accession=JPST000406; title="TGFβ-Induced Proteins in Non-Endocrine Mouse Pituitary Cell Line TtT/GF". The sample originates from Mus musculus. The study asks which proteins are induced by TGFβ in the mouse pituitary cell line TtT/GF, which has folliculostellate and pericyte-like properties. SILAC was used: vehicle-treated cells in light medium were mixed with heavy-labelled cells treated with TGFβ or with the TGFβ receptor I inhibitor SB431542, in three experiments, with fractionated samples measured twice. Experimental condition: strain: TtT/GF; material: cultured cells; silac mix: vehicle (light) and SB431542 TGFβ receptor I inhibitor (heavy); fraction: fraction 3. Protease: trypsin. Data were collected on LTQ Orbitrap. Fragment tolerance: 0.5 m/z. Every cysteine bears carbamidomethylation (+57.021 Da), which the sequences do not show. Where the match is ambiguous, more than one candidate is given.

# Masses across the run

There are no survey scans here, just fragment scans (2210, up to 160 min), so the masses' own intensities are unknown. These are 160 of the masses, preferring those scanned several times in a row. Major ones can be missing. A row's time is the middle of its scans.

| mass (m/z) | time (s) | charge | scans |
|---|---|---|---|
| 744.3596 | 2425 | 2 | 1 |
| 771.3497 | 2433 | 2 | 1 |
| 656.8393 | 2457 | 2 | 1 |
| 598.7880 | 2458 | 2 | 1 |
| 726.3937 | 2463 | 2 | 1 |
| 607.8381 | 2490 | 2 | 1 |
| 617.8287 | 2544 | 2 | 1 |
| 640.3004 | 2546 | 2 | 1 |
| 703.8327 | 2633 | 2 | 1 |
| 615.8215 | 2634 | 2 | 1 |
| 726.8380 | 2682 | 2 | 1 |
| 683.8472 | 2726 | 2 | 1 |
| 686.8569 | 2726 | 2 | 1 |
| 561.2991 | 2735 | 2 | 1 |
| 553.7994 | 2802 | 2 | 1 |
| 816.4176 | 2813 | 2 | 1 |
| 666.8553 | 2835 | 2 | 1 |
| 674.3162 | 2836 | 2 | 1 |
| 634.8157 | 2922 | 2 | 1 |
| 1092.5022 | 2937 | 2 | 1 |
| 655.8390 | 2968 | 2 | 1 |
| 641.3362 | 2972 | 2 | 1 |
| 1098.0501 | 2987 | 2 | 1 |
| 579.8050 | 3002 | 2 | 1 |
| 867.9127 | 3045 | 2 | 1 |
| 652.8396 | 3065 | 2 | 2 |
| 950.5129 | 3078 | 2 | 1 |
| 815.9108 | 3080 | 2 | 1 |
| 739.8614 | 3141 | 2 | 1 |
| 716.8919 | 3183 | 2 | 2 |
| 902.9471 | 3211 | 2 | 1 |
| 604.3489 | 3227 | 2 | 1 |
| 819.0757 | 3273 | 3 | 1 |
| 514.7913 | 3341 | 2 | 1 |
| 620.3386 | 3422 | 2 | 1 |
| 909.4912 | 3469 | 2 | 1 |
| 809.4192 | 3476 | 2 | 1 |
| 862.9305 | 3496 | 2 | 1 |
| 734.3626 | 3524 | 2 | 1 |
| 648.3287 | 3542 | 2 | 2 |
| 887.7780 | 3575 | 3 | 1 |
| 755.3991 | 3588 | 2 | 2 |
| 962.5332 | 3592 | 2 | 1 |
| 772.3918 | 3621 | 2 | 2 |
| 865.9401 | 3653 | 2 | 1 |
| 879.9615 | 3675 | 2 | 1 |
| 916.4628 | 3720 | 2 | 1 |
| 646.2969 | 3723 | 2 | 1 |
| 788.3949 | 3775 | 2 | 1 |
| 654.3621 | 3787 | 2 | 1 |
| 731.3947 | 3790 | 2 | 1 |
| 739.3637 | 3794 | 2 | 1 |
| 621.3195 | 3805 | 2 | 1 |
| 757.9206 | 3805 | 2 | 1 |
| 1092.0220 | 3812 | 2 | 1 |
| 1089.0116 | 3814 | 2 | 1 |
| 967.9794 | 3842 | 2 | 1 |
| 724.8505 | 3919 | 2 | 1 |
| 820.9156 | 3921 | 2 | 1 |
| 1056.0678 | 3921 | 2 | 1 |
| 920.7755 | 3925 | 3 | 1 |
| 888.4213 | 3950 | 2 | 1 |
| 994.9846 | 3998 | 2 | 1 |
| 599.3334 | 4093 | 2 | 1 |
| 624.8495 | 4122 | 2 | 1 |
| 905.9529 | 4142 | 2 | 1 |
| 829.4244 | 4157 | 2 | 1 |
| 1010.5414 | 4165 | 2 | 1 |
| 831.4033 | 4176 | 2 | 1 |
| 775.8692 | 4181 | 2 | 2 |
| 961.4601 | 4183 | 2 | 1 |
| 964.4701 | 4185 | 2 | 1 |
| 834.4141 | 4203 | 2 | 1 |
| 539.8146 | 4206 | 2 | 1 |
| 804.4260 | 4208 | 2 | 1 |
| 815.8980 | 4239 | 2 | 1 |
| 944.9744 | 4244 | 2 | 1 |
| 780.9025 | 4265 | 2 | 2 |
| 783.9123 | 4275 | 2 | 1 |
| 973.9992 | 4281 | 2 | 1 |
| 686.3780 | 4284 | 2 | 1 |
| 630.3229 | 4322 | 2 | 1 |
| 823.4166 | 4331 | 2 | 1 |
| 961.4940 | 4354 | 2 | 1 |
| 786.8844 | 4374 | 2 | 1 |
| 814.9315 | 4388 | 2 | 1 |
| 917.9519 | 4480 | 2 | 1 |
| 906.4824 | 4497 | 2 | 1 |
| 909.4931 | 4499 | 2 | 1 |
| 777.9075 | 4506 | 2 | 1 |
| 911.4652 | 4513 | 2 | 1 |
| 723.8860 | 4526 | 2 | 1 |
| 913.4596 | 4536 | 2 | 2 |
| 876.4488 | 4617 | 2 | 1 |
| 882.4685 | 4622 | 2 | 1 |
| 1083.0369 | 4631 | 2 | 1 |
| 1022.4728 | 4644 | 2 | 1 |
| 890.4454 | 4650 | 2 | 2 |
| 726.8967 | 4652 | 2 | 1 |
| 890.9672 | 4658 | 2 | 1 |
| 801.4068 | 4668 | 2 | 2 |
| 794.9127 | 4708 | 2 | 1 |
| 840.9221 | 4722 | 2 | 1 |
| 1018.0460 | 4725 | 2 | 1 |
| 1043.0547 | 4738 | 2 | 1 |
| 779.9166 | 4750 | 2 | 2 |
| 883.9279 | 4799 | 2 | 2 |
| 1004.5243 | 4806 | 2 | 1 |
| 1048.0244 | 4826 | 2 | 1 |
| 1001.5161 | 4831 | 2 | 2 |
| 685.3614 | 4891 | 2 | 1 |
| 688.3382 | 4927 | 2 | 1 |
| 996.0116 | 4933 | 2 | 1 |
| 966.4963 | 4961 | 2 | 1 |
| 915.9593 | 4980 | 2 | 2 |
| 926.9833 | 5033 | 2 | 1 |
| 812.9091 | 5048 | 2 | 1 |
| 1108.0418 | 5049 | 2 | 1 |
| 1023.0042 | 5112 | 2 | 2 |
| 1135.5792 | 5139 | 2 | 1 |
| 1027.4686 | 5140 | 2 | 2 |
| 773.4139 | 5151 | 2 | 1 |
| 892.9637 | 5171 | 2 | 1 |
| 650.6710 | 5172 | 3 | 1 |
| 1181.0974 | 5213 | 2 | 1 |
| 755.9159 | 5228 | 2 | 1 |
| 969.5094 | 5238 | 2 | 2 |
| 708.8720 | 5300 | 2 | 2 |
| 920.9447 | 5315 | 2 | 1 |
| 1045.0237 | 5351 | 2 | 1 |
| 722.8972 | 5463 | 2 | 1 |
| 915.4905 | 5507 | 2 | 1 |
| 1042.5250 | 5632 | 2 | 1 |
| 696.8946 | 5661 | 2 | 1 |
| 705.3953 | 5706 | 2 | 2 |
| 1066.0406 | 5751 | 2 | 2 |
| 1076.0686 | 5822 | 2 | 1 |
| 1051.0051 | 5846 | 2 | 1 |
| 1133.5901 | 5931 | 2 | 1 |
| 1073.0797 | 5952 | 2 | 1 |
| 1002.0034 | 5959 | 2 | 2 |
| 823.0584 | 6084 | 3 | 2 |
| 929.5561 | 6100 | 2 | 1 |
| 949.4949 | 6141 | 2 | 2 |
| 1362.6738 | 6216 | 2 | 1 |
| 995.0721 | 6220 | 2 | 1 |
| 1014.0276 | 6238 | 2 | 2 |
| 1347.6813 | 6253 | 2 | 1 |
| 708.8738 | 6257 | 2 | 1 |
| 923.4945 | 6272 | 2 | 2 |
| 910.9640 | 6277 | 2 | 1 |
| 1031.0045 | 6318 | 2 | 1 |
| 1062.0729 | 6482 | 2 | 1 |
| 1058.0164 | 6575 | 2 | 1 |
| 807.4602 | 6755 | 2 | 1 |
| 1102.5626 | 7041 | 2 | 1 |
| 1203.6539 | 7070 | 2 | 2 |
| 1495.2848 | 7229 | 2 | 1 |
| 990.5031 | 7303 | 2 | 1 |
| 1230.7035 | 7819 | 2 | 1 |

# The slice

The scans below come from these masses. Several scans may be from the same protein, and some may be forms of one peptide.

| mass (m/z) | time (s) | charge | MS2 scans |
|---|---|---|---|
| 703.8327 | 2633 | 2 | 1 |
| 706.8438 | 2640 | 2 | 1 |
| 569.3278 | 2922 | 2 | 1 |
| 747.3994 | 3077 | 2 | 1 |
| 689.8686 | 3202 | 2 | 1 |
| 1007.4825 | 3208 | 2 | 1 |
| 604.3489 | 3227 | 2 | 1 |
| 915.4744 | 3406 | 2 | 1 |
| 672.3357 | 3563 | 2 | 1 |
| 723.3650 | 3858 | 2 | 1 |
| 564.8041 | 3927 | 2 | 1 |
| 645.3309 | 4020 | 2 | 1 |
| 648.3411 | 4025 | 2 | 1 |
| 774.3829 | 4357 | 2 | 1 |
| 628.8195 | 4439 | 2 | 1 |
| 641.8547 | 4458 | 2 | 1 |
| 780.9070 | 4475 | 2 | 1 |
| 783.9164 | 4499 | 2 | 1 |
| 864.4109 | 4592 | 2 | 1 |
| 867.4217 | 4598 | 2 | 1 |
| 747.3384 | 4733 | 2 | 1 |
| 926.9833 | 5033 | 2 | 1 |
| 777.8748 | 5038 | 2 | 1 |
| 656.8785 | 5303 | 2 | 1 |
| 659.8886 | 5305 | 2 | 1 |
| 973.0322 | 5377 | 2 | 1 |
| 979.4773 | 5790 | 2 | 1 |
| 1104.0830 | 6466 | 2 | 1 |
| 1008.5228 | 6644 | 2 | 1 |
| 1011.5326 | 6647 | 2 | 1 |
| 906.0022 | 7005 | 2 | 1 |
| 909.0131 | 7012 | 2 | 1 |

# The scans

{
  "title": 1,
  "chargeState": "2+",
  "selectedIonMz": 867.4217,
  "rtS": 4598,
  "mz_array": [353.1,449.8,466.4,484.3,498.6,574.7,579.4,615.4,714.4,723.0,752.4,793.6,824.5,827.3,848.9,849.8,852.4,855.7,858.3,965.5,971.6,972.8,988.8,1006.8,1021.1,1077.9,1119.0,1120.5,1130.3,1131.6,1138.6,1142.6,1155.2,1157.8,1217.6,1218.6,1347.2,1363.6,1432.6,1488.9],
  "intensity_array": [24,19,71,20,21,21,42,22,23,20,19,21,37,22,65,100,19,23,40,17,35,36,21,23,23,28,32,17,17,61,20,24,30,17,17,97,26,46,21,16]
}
Assignment: LGTDESCFNMILATR(+6) [firm]
Fragment annotation:
353.1,y3
466.4,y4
579.4,y5
824.5,y7
971.6,y8
1131.6,y9
1218.6,y10
1155.2,b10
723.0,y12-H2O++
1363.6,b12-H2O
858.3,p-H2O++

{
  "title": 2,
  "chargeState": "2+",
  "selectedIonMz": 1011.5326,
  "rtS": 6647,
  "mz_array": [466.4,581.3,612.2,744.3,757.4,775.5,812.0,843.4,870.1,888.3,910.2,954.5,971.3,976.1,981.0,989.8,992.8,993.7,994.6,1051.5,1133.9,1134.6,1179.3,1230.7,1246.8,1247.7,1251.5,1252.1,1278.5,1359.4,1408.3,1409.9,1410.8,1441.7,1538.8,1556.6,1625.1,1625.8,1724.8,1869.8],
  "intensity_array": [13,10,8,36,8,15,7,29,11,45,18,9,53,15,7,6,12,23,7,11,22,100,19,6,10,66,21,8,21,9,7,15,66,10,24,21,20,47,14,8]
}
Assignment: APEVSQYIYQVYDSILK(+6) [firm]
Fragment annotation:
466.4,y4
581.3,y5
744.3,y6
843.4,y7
971.3,y8
1134.6,y9
1247.7,y10
1410.8,y11
1538.8,y12
1625.8,y13
1724.8,y14
976.1,y16++
612.2,b6
775.5,b7
888.3,b8
1051.5,b9
1179.3,b10
1278.5,b11
1441.7,b12
1556.6,b13
1869.8,b16
954.5,y8-NH3
1230.7,y10-NH3
757.4,b7-H2O

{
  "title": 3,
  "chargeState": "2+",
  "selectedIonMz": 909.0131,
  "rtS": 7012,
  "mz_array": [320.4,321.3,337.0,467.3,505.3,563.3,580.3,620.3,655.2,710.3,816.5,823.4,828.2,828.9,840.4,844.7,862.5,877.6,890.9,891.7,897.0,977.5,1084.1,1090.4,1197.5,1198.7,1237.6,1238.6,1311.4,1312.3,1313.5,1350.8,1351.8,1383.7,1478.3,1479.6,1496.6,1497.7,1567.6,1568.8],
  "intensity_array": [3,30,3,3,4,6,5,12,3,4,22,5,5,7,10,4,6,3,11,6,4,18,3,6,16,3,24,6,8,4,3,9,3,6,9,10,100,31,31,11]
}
Assignment: NAPAIIFIDELDAIAPK(+6) [firm]
Fragment annotation:
321.3,y3
505.3,y5
620.3,y6
862.5,y8
977.5,y9
1090.4,y10
1237.6,y11
1350.8,y12
816.5,y15++
467.3,b5
580.3,b6
840.4,b8
1197.5,b11
1383.7,b13
1496.6,b14
1567.6,b15
337.0,b4-NH3
563.3,b6-NH3
710.3,b7-NH3
823.4,b8-NH3
1479.6,b14-NH3
1198.7,b11 isotope
1238.6,y11 isotope
1351.8,y12 isotope
1497.7,b14 isotope
1568.8,b15 isotope

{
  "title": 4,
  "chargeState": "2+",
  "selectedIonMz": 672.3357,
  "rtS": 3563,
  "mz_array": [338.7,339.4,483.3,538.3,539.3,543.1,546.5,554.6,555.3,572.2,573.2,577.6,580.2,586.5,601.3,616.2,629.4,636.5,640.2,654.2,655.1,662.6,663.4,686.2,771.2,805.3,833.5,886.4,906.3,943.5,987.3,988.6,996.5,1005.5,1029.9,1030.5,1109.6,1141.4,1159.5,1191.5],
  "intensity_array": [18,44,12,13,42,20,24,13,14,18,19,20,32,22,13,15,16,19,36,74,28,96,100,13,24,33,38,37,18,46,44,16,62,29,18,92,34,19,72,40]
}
Assignment: ALESGDMTTVWK(+6) [firm]
Fragment annotation:
339.4,y2
539.3,y4
640.2,y5
886.4,y7
943.5,y8
1030.5,y9
1159.5,y10
580.2,y10++
573.2,b6
805.3,b8
906.3,b9
1005.5,b10
1191.5,b11
555.3,b6-H2O
663.4,p-H2O++

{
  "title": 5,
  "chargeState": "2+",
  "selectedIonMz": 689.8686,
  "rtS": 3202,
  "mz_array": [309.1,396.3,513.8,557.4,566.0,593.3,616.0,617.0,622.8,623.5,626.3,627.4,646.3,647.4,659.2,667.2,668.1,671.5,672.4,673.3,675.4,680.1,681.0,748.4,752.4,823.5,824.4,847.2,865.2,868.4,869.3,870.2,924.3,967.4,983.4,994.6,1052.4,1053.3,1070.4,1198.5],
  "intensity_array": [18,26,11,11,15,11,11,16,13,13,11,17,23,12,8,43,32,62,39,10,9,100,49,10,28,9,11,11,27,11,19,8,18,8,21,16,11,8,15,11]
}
Assignment: IAEAEIENLSGAR(+6) [firm]
Fragment annotation:
309.1,y3
396.3,y4
623.5,y6
752.4,y7
865.2,y8
994.6,y9
627.4,b6
983.4,b9
1070.4,b10
1198.5,b12
1052.4,b10-H2O
1053.3,b10-H2O isotope

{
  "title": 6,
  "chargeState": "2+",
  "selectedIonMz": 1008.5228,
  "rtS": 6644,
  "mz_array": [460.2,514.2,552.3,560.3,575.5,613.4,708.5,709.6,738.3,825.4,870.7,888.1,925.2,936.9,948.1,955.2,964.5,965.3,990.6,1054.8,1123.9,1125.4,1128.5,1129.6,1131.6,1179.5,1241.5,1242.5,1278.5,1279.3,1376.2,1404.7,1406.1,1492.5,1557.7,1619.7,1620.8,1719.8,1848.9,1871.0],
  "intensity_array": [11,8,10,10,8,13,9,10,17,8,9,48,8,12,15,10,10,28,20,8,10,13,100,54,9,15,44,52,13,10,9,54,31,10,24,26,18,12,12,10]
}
Against scan 2, the neutral mass is about 6.02 Da lighter. Recurring here: that scan's b8, b10 and b11. Moved by the same mass: scan 2's y4 to 460.2, y6 to 738.3, y8 to 965.3, y9 to 1128.5, y10 to 1241.5.
Assignment: APEVSQYIYQVYDSILK [firm]
Fragment annotation:
460.2,y4
738.3,y6
965.3,y8
1128.5,y9
1241.5,y10
1404.7,y11
1619.7,y13
888.1,b8
1179.5,b10
1278.5,b11
1129.6,y9 isotope
1620.8,y13 isotope

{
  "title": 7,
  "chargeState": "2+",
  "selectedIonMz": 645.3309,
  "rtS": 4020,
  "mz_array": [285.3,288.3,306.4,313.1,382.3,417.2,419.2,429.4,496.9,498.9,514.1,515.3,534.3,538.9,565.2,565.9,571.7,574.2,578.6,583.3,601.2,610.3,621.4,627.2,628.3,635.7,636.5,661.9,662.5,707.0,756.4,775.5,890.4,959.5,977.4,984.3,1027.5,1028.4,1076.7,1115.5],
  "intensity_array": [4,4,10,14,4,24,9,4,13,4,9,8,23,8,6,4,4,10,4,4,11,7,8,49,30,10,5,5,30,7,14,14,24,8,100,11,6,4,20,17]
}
Assignment: AAAVSDIQDLMR [firm]
Fragment annotation:
306.4,y2
419.2,y3
534.3,y4
662.5,y5
775.5,y6
890.4,y7
977.4,y8
1076.7,y9
538.9,y9++
574.2,y10++
313.1,b4
756.4,b8
984.3,b10
1115.5,b11
288.3,y2-H2O
959.5,y8-H2O
565.2,y10-H2O++
382.3,b5-H2O
610.3,b7-H2O
285.3,a4
636.5,p-H2O++

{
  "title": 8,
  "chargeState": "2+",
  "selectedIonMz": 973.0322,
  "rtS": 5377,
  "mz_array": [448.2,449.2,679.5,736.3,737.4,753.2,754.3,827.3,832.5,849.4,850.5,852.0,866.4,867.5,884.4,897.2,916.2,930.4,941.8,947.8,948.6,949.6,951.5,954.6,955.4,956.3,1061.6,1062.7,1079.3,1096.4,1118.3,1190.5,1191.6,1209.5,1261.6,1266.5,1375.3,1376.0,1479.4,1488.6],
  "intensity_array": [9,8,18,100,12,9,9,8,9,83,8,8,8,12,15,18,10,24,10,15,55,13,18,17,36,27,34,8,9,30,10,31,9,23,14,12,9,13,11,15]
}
Assignment: LPDMLNAEIVLGNVQNAK(+6) [firm]
Fragment annotation:
736.3,y7
849.4,y8
948.6,y9
1061.6,y10
1190.5,y11
1261.6,y12
1488.6,y14
884.4,b8
1096.4,b10
1209.5,b11
1266.5,b12
448.2,y4-H2O
832.5,y8-NH3
866.4,b8-H2O
1079.3,b10-NH3
679.5,y6 or y13-H2O++
850.5,y8 isotope
949.6,y9 isotope
1062.7,y10 isotope

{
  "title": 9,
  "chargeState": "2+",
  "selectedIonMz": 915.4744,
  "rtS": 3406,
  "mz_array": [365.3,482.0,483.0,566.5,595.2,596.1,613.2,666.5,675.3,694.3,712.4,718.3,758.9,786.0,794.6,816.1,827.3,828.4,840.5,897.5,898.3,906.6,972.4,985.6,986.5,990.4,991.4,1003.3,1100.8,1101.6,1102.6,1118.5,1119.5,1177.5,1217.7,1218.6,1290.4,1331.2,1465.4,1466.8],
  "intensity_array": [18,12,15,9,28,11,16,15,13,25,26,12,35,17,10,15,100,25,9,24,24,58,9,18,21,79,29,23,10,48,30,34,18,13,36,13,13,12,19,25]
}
Assignment: ELQELVQYPVEHPDK(+6) [firm]
Fragment annotation:
365.3,y3
827.3,y7
990.4,y8
1118.5,y9
1217.7,y10
794.6,y13++
613.2,b5
712.4,b6
840.5,b7
1003.3,b8
1465.4,b12
972.4,y8-H2O
482.0,b4-H2O
483.0,b4-NH3
595.2,b5-H2O
694.3,b6-H2O
986.5,b8-NH3
906.6,p-H2O++
828.4,y7 isotope
991.4,y8 isotope
1119.5,y9 isotope
1218.6,y10 isotope

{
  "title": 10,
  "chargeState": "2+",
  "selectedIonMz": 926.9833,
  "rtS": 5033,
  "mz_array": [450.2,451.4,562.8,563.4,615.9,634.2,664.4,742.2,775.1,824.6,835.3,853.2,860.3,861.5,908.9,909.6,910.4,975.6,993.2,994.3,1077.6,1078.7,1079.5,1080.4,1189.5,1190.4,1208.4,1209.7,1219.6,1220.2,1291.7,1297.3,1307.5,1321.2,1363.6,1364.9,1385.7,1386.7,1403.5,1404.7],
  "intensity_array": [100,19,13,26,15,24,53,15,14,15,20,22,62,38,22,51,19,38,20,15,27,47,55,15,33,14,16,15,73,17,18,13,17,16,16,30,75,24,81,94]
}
Assignment: AIFASGSPFDPVTLPDGR(+6) [good]
Fragment annotation:
450.2,y4
563.4,y5
664.4,y6
975.6,y9
1219.6,y11
1363.6,y13
634.2,b7
993.2,b10
1189.5,b12
1403.5,b14
1385.7,b14-H2O
860.3,y8 or b9-H2O
451.4,y4 isotope
994.3,b10 isotope
1190.4,b12 isotope
1386.7,b14-H2O isotope

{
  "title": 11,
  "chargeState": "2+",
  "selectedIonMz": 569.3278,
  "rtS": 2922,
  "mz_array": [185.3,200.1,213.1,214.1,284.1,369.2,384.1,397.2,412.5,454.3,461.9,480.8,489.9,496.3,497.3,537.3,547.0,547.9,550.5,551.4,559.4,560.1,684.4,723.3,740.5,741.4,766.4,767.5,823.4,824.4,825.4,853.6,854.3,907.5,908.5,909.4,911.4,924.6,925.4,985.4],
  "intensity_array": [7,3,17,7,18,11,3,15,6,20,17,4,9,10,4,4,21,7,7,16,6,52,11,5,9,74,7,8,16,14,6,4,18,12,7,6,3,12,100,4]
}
Assignment: IVAIGTSDLDK(+6) [firm]
Fragment annotation:
496.3,y4
684.4,y6
741.4,y7
854.3,y8
925.4,y9
213.1,b2
284.1,b3
397.2,b4
454.3,b5
985.4,b10
723.3,y7-H2O
907.5,y9-H2O
537.3,b6-H2O
185.3,a2
369.2,a4
560.1,p-H2O++
497.3,y4 isotope

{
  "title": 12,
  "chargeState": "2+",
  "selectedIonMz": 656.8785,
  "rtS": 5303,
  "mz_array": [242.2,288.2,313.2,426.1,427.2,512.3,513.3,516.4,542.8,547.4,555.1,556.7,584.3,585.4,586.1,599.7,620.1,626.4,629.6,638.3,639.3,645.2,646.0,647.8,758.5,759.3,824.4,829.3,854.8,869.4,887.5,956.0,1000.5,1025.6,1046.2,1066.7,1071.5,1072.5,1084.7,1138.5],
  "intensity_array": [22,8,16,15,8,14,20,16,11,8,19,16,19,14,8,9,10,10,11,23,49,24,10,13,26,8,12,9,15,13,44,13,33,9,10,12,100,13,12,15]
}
Assignment: IQAIELEDLLR [firm]
Fragment annotation:
288.2,y2
516.4,y4
645.2,y5
758.5,y6
887.5,y7
1000.5,y8
1071.5,y9
242.2,b2
313.2,b3
426.1,b4
555.1,b5
1025.6,b9
1138.5,b10
869.4,y7-H2O
647.8,p-H2O++
759.3,y6 isotope
1072.5,y9 isotope

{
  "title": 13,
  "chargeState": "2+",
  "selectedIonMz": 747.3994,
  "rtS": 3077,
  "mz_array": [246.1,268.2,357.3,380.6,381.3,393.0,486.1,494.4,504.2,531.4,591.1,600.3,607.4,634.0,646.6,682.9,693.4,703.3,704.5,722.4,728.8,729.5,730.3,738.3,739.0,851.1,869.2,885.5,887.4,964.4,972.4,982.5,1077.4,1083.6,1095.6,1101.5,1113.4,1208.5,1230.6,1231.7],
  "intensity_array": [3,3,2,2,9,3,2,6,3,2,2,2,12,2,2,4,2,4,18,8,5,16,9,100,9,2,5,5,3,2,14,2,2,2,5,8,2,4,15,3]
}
Assignment: EK(+6)EESYDLILSR(+6) [firm]
Fragment annotation:
268.2,y2
381.3,y3
607.4,y5
722.4,y6
885.5,y7
972.4,y8
1101.5,y9
1230.6,y10
682.9,y11++
393.0,b3
887.4,b7
1113.4,b9
704.5,y6-H2O
1083.6,y9-H2O
246.1,b2-H2O
504.2,b4-H2O
869.2,b7-H2O
982.5,b8-H2O
1095.6,b9-H2O
1208.5,b10-H2O
738.3,p-H2O++
1231.7,y10 isotope

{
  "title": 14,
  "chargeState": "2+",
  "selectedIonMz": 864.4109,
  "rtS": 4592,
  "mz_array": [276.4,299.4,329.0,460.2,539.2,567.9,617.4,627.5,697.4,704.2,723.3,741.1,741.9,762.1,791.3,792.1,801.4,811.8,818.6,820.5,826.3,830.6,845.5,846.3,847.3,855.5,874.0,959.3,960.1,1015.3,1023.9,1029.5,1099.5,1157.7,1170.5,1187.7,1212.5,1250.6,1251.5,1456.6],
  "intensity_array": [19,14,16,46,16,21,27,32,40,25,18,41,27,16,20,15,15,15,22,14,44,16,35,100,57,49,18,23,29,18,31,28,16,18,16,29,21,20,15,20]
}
Relative to scan 1, this peptide measures about 6.02 Da lighter. Moved by the same mass: that scan's y4 to 460.2, y7 to 818.6, y10 to 1212.5.
Assignment: LGTDESCFNMILATR [good]
Fragment annotation:
460.2,y4
704.2,y6
818.6,y7
1212.5,y10
1456.6,y12
329.0,y3-H2O
801.4,y7-NH3
1250.6,b11-H2O
855.5,p-H2O++

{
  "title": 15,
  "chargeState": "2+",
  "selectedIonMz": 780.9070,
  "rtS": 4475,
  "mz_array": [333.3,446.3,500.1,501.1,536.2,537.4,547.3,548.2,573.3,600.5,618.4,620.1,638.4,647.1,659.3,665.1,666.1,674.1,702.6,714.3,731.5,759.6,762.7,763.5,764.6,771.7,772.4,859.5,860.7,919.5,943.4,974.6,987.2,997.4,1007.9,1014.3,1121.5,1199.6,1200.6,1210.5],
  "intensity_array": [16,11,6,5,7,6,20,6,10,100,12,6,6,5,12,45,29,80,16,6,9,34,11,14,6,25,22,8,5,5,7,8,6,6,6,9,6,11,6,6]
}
Assignment: VDFPQDQLATLTGR [firm]
Fragment annotation:
333.3,y3
446.3,y4
547.3,y5
618.4,y6
731.5,y7
859.5,y8
974.6,y9
1199.6,y11
600.5,y11++
674.1,y12++
702.6,b6
943.4,b8
1014.3,b9
665.1,y12-H2O++
997.4,b9-NH3
1210.5,b11-H2O
771.7,p-H2O++
548.2,y5 isotope
860.7,y8 isotope
1200.6,y11 isotope

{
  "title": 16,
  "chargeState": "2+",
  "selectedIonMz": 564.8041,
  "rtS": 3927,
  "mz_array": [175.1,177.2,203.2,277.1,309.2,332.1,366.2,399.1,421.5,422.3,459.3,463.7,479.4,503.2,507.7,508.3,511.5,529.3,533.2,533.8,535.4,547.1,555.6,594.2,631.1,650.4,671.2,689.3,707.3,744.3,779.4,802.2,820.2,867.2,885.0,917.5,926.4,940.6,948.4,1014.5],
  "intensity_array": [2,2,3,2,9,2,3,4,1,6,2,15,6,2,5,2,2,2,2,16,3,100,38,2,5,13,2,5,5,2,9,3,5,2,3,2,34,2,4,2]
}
Assignment: TTFEDLIQR(+6) [firm]
Fragment annotation:
309.2,y2
422.3,y3
535.4,y4
650.4,y5
779.4,y6
926.4,y7
463.7,y7++
203.2,b2
594.2,b5
707.3,b6
948.4,b8
332.1,b3-H2O
689.3,b6-H2O
802.2,b7-H2O
175.1,a2
555.6,p-H2O++

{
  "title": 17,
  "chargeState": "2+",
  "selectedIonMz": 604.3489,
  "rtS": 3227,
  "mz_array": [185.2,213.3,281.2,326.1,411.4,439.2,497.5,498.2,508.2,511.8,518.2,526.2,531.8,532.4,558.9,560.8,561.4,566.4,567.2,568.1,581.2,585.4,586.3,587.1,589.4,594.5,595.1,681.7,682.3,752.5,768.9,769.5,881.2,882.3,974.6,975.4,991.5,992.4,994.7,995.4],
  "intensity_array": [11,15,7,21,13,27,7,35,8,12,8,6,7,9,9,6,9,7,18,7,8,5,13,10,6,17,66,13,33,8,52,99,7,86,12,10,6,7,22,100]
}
Assignment: VLLISDPTTDK(+6) [firm]
Fragment annotation:
567.2,y5
682.3,y6
769.5,y7
882.3,y8
995.4,y9
498.2,y9++
326.1,b3
439.2,b4
526.2,b5
508.2,b5-H2O
185.2,a2
595.1,p-H2O++
568.1,y5 isotope

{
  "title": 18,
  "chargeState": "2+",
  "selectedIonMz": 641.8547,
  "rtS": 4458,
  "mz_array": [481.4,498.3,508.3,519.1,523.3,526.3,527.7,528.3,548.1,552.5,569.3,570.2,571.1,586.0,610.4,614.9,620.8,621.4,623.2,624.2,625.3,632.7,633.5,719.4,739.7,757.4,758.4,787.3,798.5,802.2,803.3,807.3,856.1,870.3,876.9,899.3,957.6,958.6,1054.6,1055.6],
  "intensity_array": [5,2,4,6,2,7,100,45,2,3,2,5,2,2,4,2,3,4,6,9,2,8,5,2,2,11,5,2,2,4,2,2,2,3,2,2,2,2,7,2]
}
Assignment: LDPSIFESLQK(+6) [firm]
Fragment annotation:
481.4,y4
610.4,y5
757.4,y6
1054.6,y9
527.7,y9++
526.3,b5
508.3,b5-H2O
632.7,p-H2O++
758.4,y6 isotope
1055.6,y9 isotope

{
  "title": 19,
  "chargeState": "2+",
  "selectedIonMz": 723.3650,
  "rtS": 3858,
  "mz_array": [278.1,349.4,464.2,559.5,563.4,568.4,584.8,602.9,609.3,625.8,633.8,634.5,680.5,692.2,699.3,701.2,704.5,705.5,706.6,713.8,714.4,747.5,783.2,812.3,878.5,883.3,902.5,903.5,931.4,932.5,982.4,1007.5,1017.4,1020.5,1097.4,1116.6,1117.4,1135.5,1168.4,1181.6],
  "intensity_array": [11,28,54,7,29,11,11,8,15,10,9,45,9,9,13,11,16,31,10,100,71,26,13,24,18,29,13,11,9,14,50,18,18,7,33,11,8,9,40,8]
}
Assignment: FYQEMLAVDAPR(+6) [firm]
Fragment annotation:
278.1,y2
349.4,y3
464.2,y4
563.4,y5
634.5,y6
747.5,y7
878.5,y8
1007.5,y9
1135.5,y10
699.3,b5
812.3,b6
883.3,b7
982.4,b8
1097.4,b9
1168.4,b10
559.5,y10-H2O++
568.4,b4 or y10++
714.4,p-H2O++

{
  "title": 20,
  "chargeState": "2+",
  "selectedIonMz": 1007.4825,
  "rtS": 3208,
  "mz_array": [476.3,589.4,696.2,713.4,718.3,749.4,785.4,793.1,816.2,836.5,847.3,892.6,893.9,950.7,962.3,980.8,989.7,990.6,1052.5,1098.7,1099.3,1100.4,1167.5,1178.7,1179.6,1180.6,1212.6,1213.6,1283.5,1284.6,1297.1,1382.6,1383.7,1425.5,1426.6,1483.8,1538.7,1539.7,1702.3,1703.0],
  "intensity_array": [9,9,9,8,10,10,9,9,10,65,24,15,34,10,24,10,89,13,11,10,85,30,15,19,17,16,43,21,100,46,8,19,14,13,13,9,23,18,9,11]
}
Assignment: NLDSTTVAIHDEEIYCK(+6) [firm]
Fragment annotation:
476.3,y3
589.4,y4
718.3,y5
847.3,y6
962.3,y7
1099.3,y8
1212.6,y9
1283.5,y10
1382.6,y11
1483.8,y12
793.1,y13++
836.5,y14++
893.9,y15++
950.7,y16++
1052.5,b10
1167.5,b11
1425.5,b13
1538.7,b14
713.4,b13++ or b7-H2O
1100.4,y8 isotope
1213.6,y9 isotope
1284.6,y10 isotope
1383.7,y11 isotope
1426.6,b13 isotope
1539.7,b14 isotope

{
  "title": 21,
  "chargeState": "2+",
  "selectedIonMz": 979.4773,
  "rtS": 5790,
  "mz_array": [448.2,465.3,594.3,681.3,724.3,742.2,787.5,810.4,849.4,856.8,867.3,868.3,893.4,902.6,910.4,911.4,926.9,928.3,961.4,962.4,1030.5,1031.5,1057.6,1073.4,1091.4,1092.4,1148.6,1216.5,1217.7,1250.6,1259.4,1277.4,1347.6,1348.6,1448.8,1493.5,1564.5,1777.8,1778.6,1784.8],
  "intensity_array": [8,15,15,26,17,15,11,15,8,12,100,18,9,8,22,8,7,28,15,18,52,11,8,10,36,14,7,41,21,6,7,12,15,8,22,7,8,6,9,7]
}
Assignment: GPELLTMW(ox)FGESEANVR(+6) [good]; alternatively GPELLTM(ox)WFGESEANVR(+6) [speculative]
Same sequence; the site is what is uncertain.
Fragment annotation (best match):
465.3,y4
594.3,y5
681.3,y6
810.4,y7
867.3,y8
1216.5,y10
1347.6,y11
1448.8,y12
902.6,y15++
742.2,b7
1091.4,b9
1148.6,b10
1277.4,b11
1493.5,b13
1564.5,b14
1777.8,b16
448.2,y4-NH3
849.4,y8-H2O
893.4,y15-H2O++
724.3,b7-H2O
1073.4,b9-H2O
1259.4,b11-H2O
868.3,y8 isotope
1092.4,b9 isotope
1217.7,y10 isotope
1348.6,y11 isotope
1778.6,b16 isotope

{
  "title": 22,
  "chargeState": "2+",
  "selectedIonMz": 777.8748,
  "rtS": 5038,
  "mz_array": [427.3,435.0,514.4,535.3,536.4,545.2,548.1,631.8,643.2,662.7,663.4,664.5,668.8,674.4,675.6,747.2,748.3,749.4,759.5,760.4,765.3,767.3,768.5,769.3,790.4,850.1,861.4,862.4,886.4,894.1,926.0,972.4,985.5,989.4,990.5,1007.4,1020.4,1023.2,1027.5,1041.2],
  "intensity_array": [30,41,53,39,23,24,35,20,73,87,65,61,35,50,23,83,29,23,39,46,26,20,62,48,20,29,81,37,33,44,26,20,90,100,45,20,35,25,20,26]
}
Assignment: EYCIQAFESFVR(+6) [firm]
Fragment annotation:
427.3,y3
514.4,y4
643.2,y5
790.4,y6
861.4,y7
989.4,y8
631.8,y10++
765.3,b6
1041.2,b8
435.0,b3-H2O
548.1,b4-H2O
768.5,p-H2O++
862.4,y7 isotope
990.5,y8 isotope

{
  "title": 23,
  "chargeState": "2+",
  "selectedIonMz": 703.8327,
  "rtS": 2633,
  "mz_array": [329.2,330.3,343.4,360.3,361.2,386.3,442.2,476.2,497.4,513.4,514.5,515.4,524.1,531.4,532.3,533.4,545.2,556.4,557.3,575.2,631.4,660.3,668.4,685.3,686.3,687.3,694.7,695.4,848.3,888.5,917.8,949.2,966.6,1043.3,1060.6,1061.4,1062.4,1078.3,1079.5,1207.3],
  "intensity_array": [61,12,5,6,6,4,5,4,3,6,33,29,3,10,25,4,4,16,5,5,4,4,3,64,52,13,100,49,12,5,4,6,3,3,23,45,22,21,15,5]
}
Assignment: QAEETYENIPGR [firm]
Fragment annotation:
442.2,y4
556.4,y5
685.3,y6
343.4,y6++
848.3,y7
1207.3,y10
668.4,y6-NH3
329.2,y3 or b3
1060.6,y9-H2O or b9-H2O
1061.4,b9-NH3 or y9-NH3
1078.3,b9 or y9
694.7,p-H2O++
557.3,y5 isotope

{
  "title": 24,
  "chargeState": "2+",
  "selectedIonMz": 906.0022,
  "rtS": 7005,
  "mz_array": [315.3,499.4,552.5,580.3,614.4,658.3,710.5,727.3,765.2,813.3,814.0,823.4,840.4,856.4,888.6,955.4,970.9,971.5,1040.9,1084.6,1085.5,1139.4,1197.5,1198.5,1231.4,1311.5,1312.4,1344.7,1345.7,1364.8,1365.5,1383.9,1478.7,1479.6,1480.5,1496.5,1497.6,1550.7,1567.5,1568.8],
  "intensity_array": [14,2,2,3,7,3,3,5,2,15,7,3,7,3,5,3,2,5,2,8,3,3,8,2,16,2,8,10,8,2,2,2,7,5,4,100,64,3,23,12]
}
Against scan 3, the neutral mass is about 6.02 Da lighter. Recurring here: scan 3's b6, b8, b11, b14 and b15. Shifted by that mass: that scan's y3 to 315.3, y5 to 499.4, y6 to 614.4, y8 to 856.4, y9 to 971.5.
Assignment: NAPAIIFIDELDAIAPK [firm]
Fragment annotation:
315.3,y3
499.4,y5
614.4,y6
856.4,y8
971.5,y9
1231.4,y11
1344.7,y12
813.3,y15++
580.3,b6
840.4,b8
955.4,b9
1197.5,b11
1312.4,b12
1496.5,b14
1567.5,b15
823.4,b8-NH3
1365.5,b13-H2O
1478.7,b14-H2O
1550.7,b15-NH3
1198.5,b11 isotope
1345.7,y12 isotope
1497.6,b14 isotope

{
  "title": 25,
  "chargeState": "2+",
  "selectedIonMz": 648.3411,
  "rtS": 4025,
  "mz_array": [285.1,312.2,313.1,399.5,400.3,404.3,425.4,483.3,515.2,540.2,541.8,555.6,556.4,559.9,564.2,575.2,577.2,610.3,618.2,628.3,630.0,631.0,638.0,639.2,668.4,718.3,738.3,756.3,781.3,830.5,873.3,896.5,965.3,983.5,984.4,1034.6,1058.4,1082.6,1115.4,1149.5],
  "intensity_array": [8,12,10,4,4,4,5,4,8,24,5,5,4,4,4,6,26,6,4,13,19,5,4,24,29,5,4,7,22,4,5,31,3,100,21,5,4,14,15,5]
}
Against scan 7, this peptide measures about 6.02 Da heavier. The peaks in common include scan 7's b8 and b11. Shifted by that mass: scan 7's y2 to 312.2, y3 to 425.4, y4 to 540.2, y5 to 668.4, y6 to 781.3.
Assignment: AAAVSDIQDLMR(+6) [firm]
Fragment annotation:
312.2,y2
425.4,y3
540.2,y4
668.4,y5
781.3,y6
896.5,y7
983.5,y8
1082.6,y9
541.8,y9++
577.2,y10++
400.3,b5
515.2,b6
628.3,b7
756.3,b8
1115.4,b11
965.3,y8-H2O
610.3,b7-H2O
738.3,b8-H2O
285.1,a4
639.2,p-H2O++

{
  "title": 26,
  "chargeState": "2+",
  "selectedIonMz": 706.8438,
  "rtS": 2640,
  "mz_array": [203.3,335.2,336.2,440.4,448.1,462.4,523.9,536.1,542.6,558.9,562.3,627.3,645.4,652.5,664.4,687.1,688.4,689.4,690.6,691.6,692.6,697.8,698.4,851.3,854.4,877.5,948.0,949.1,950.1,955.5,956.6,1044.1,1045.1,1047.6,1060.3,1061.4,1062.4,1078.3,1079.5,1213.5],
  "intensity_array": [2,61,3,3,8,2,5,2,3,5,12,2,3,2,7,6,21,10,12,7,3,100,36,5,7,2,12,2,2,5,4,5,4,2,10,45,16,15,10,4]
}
Compared with scan 23, this peptide measures about 6.02 Da heavier. Shifted by that mass: that scan's y4 to 448.1, y5 to 562.3, y7 to 854.4, y10 to 1213.5.
Assignment: QAEETYENIPGR(+6) [firm]
Fragment annotation:
335.2,y3
448.1,y4
562.3,y5
854.4,y7
955.5,y8
1213.5,y10
851.3,b7
1078.3,b9
1060.3,b9-H2O
1061.4,b9-NH3
697.8,p-H2O++
956.6,y8 isotope
1062.4,b9-NH3 isotope
1079.5,b9 isotope

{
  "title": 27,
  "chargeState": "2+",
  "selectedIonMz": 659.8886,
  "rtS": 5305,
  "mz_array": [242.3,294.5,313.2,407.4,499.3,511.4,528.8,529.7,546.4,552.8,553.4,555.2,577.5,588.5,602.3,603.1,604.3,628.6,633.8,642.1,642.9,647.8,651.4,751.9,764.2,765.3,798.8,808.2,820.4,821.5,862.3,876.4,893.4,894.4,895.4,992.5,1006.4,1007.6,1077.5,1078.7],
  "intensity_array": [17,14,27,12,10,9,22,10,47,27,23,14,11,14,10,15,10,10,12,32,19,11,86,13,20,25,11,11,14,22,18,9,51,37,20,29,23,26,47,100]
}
Relative to scan 12, the neutral mass is about 6.02 Da heavier. Recurring here: scan 12's b2, b3 and b5. Shifted by that mass: that scan's y6 to 764.2, y7 to 893.4, y8 to 1006.4, y9 to 1077.5.
Assignment: IQAIELEDLLR(+6) [firm]
Fragment annotation:
407.4,y3
764.2,y6
893.4,y7
1006.4,y8
1077.5,y9
242.3,b2
313.2,b3
555.2,b5
876.4,y7-NH3
894.4,y7 isotope

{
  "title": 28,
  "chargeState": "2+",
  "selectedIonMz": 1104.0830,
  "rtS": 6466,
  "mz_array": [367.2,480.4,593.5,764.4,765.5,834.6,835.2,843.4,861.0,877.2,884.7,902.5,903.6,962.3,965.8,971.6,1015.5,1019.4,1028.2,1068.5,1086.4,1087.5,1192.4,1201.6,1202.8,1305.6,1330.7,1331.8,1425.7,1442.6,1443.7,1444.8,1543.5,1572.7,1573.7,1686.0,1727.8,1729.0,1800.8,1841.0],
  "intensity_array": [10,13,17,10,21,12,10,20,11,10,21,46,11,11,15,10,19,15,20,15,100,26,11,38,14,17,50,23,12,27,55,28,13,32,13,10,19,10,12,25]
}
Assignment: YNEDLELEDAIHTAILTLK(+6) [firm]
Fragment annotation:
367.2,y3
480.4,y4
593.5,y5
765.5,y7
902.5,y8
1015.5,y9
1086.4,y10
1201.6,y11
1330.7,y12
1443.7,y13
1572.7,y14
1686.0,y15
843.4,y15++
1800.8,y16
965.8,y17++
764.4,b6
877.2,b7
1192.4,b10
1305.6,b11
1442.6,b12
1543.5,b13
1727.8,b15
1841.0,b16
971.6,b17++
1028.2,b18++
1068.5,y10-H2O
834.6,y15-H2O++
1425.7,b12-NH3 or y13-H2O
903.6,y8 isotope
1087.5,y10 isotope
1331.8,y12 isotope
1444.8,y13 isotope
1573.7,y14 isotope
1729.0,b15 isotope

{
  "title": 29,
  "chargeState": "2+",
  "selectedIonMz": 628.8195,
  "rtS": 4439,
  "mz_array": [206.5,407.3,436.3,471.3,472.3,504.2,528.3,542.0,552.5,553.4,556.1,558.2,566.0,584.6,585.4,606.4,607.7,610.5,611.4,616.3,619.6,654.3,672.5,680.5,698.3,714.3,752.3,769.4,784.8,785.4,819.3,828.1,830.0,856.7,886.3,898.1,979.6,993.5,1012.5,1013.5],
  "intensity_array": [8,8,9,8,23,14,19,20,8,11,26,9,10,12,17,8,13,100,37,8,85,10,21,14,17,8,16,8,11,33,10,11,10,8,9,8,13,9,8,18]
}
Assignment: GWDEALLTMSK(+6) [firm]
Fragment annotation:
472.3,y4
585.4,y5
698.3,y6
769.4,y7
1013.5,y9
672.5,b6
785.4,b7
886.3,b8
680.5,y6-H2O
654.3,b6-H2O
619.6,p-H2O++

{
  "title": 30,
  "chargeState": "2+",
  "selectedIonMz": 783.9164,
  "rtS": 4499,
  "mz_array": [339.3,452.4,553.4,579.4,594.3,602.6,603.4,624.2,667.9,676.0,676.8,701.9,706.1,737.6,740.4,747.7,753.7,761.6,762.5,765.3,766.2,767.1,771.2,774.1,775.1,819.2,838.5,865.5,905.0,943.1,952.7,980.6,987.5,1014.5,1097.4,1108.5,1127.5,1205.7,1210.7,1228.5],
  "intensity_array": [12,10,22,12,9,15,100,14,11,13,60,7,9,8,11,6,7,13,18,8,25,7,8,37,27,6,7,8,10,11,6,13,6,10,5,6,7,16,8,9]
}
Compared with scan 15, this peptide measures about 6.02 Da heavier. Shared peaks include that scan's b9. Moved by the same mass: that scan's y3 to 339.3, y4 to 452.4, y5 to 553.4, y7 to 737.6, y8 to 865.5.
Assignment: VDFPQDQLATLTGR(+6) [firm]
Fragment annotation:
339.3,y3
452.4,y4
553.4,y5
737.6,y7
865.5,y8
980.6,y9
1108.5,y10
1205.7,y11
603.4,y11++
676.8,y12++
1014.5,b9
594.3,y11-H2O++
667.9,y12-H2O++
1210.7,b11-H2O

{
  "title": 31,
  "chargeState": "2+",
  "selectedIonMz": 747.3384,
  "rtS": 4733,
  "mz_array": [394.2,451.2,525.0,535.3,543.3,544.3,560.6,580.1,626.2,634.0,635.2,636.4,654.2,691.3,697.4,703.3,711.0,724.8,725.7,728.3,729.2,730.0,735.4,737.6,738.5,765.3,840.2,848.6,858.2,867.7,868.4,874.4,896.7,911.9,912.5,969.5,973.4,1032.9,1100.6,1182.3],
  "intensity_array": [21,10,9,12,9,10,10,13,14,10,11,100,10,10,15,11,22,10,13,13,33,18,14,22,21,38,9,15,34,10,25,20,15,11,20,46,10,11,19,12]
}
Assignment: MFDMGFEPQVMR(+6) [firm]
Fragment annotation:
636.4,y5
765.3,y6
912.5,y7
969.5,y8
1100.6,y9
394.2,b3
525.0,b4
729.2,b6
858.2,b7
840.2,b7-H2O
730.0,b6 isotope

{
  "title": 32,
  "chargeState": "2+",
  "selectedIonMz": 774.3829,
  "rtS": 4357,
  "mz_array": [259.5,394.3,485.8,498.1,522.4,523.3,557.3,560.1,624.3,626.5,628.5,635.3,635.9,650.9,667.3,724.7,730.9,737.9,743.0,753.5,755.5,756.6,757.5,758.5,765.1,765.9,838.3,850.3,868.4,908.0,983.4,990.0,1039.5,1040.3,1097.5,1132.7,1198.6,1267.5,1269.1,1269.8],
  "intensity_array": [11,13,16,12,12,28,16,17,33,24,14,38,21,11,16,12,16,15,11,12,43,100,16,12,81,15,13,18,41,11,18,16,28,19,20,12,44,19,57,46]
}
Assignment: FMATNDLMTELQK(+6) [firm]
Fragment annotation:
394.3,y3
523.3,y4
624.3,y5
755.5,y6
868.4,y7
983.4,y8
1097.5,y9
1198.6,y10
635.3,y11++
1267.5,b11
626.5,y11-H2O++
765.1,p-H2O++

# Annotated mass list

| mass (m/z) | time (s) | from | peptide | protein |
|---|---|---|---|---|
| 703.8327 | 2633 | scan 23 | QAEETYENIPGR | Ipo5 |
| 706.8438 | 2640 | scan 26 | QAEETYENIPGR(+6) | Ipo5 |
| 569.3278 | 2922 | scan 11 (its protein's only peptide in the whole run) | IVAIGTSDLDK(+6) | Gclm (rests on one peptide) |
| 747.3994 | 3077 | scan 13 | EK(+6)EESYDLILSR(+6) | Gsta4 |
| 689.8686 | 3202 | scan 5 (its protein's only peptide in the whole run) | IAEAEIENLSGAR(+6) | Otud6b (rests on one peptide) |
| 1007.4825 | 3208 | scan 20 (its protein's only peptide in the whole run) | NLDSTTVAIHDEEIYCK(+6) | Csrp2 (rests on one peptide) |
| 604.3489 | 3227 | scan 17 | VLLISDPTTDK(+6) | Ide |
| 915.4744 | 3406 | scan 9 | ELQELVQYPVEHPDK(+6) | Vcp |
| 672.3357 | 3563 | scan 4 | ALESGDMTTVWK(+6) | Iqgap1 |
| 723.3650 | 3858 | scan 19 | FYQEMLAVDAPR(+6) | Ide |
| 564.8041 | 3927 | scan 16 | TTFEDLIQR(+6) | Sec31a |
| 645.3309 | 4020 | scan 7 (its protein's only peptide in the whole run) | AAAVSDIQDLMR | Psmd9 (rests on one peptide) |
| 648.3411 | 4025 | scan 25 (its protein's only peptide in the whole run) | AAAVSDIQDLMR(+6) | Psmd9 (rests on one peptide) |
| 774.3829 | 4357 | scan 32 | FMATNDLMTELQK(+6) | Cand1 |
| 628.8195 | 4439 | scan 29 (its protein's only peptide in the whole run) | GWDEALLTMSK(+6) | Fkbp3 (rests on one peptide) |
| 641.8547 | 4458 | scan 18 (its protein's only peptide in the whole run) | LDPSIFESLQK(+6) | Ruvbl1 (rests on one peptide) |
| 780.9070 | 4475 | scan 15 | VDFPQDQLATLTGR | Mdh2 |
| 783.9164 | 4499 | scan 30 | VDFPQDQLATLTGR(+6) | Mdh2 |
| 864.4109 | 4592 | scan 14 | LGTDESCFNMILATR | Anxa7 |
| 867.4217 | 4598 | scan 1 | LGTDESCFNMILATR(+6) | Anxa7 |
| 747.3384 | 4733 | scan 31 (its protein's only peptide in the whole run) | MFDMGFEPQVMR(+6) | Ddx46 (rests on one peptide) |
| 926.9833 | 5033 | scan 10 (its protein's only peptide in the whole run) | AIFASGSPFDPVTLPDGR(+6) | Me1 (rests on one peptide) |
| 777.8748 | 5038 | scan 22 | EYCIQAFESFVR(+6) | Cand1 |
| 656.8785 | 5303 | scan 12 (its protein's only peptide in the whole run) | IQAIELEDLLR | Bgn (rests on one peptide) |
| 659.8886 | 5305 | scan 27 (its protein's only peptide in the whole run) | IQAIELEDLLR(+6) | Bgn (rests on one peptide) |
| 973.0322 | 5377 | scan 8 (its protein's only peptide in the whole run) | LPDMLNAEIVLGNVQNAK(+6) | Snrnp200 (rests on one peptide) |
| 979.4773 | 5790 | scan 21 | GPELLTMW(ox)FGESEANVR(+6) (site uncertain) | Vcp |
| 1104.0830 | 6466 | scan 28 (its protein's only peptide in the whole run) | YNEDLELEDAIHTAILTLK(+6) | Psma2 (rests on one peptide) |
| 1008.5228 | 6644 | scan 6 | APEVSQYIYQVYDSILK | Ap2b1 |
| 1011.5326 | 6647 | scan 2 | APEVSQYIYQVYDSILK(+6) | Ap2b1 |
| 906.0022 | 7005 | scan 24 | NAPAIIFIDELDAIAPK | Vcp |
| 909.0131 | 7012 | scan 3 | NAPAIIFIDELDAIAPK(+6) | Vcp |

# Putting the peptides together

- Scans 3, 9, 21 and 24: 3 peptides of Transitional endoplasmic reticulum ATPase (Vcp, Q01853). These scans cover residues 296-312, 488-502 and 544-560 of its 806 residues.
- Scans 17 and 19: 2 peptides of Insulin-degrading enzyme (Ide, Q9JHR7). These scans cover residues 75-85 and 939-950 of its 1019 residues.
- Scans 22 and 32: 2 peptides of Cullin-associated NEDD8-dissociated protein 1 (Cand1, Q6ZQ38). These scans cover residues 24-36 and 273-284 of its 1230 residues.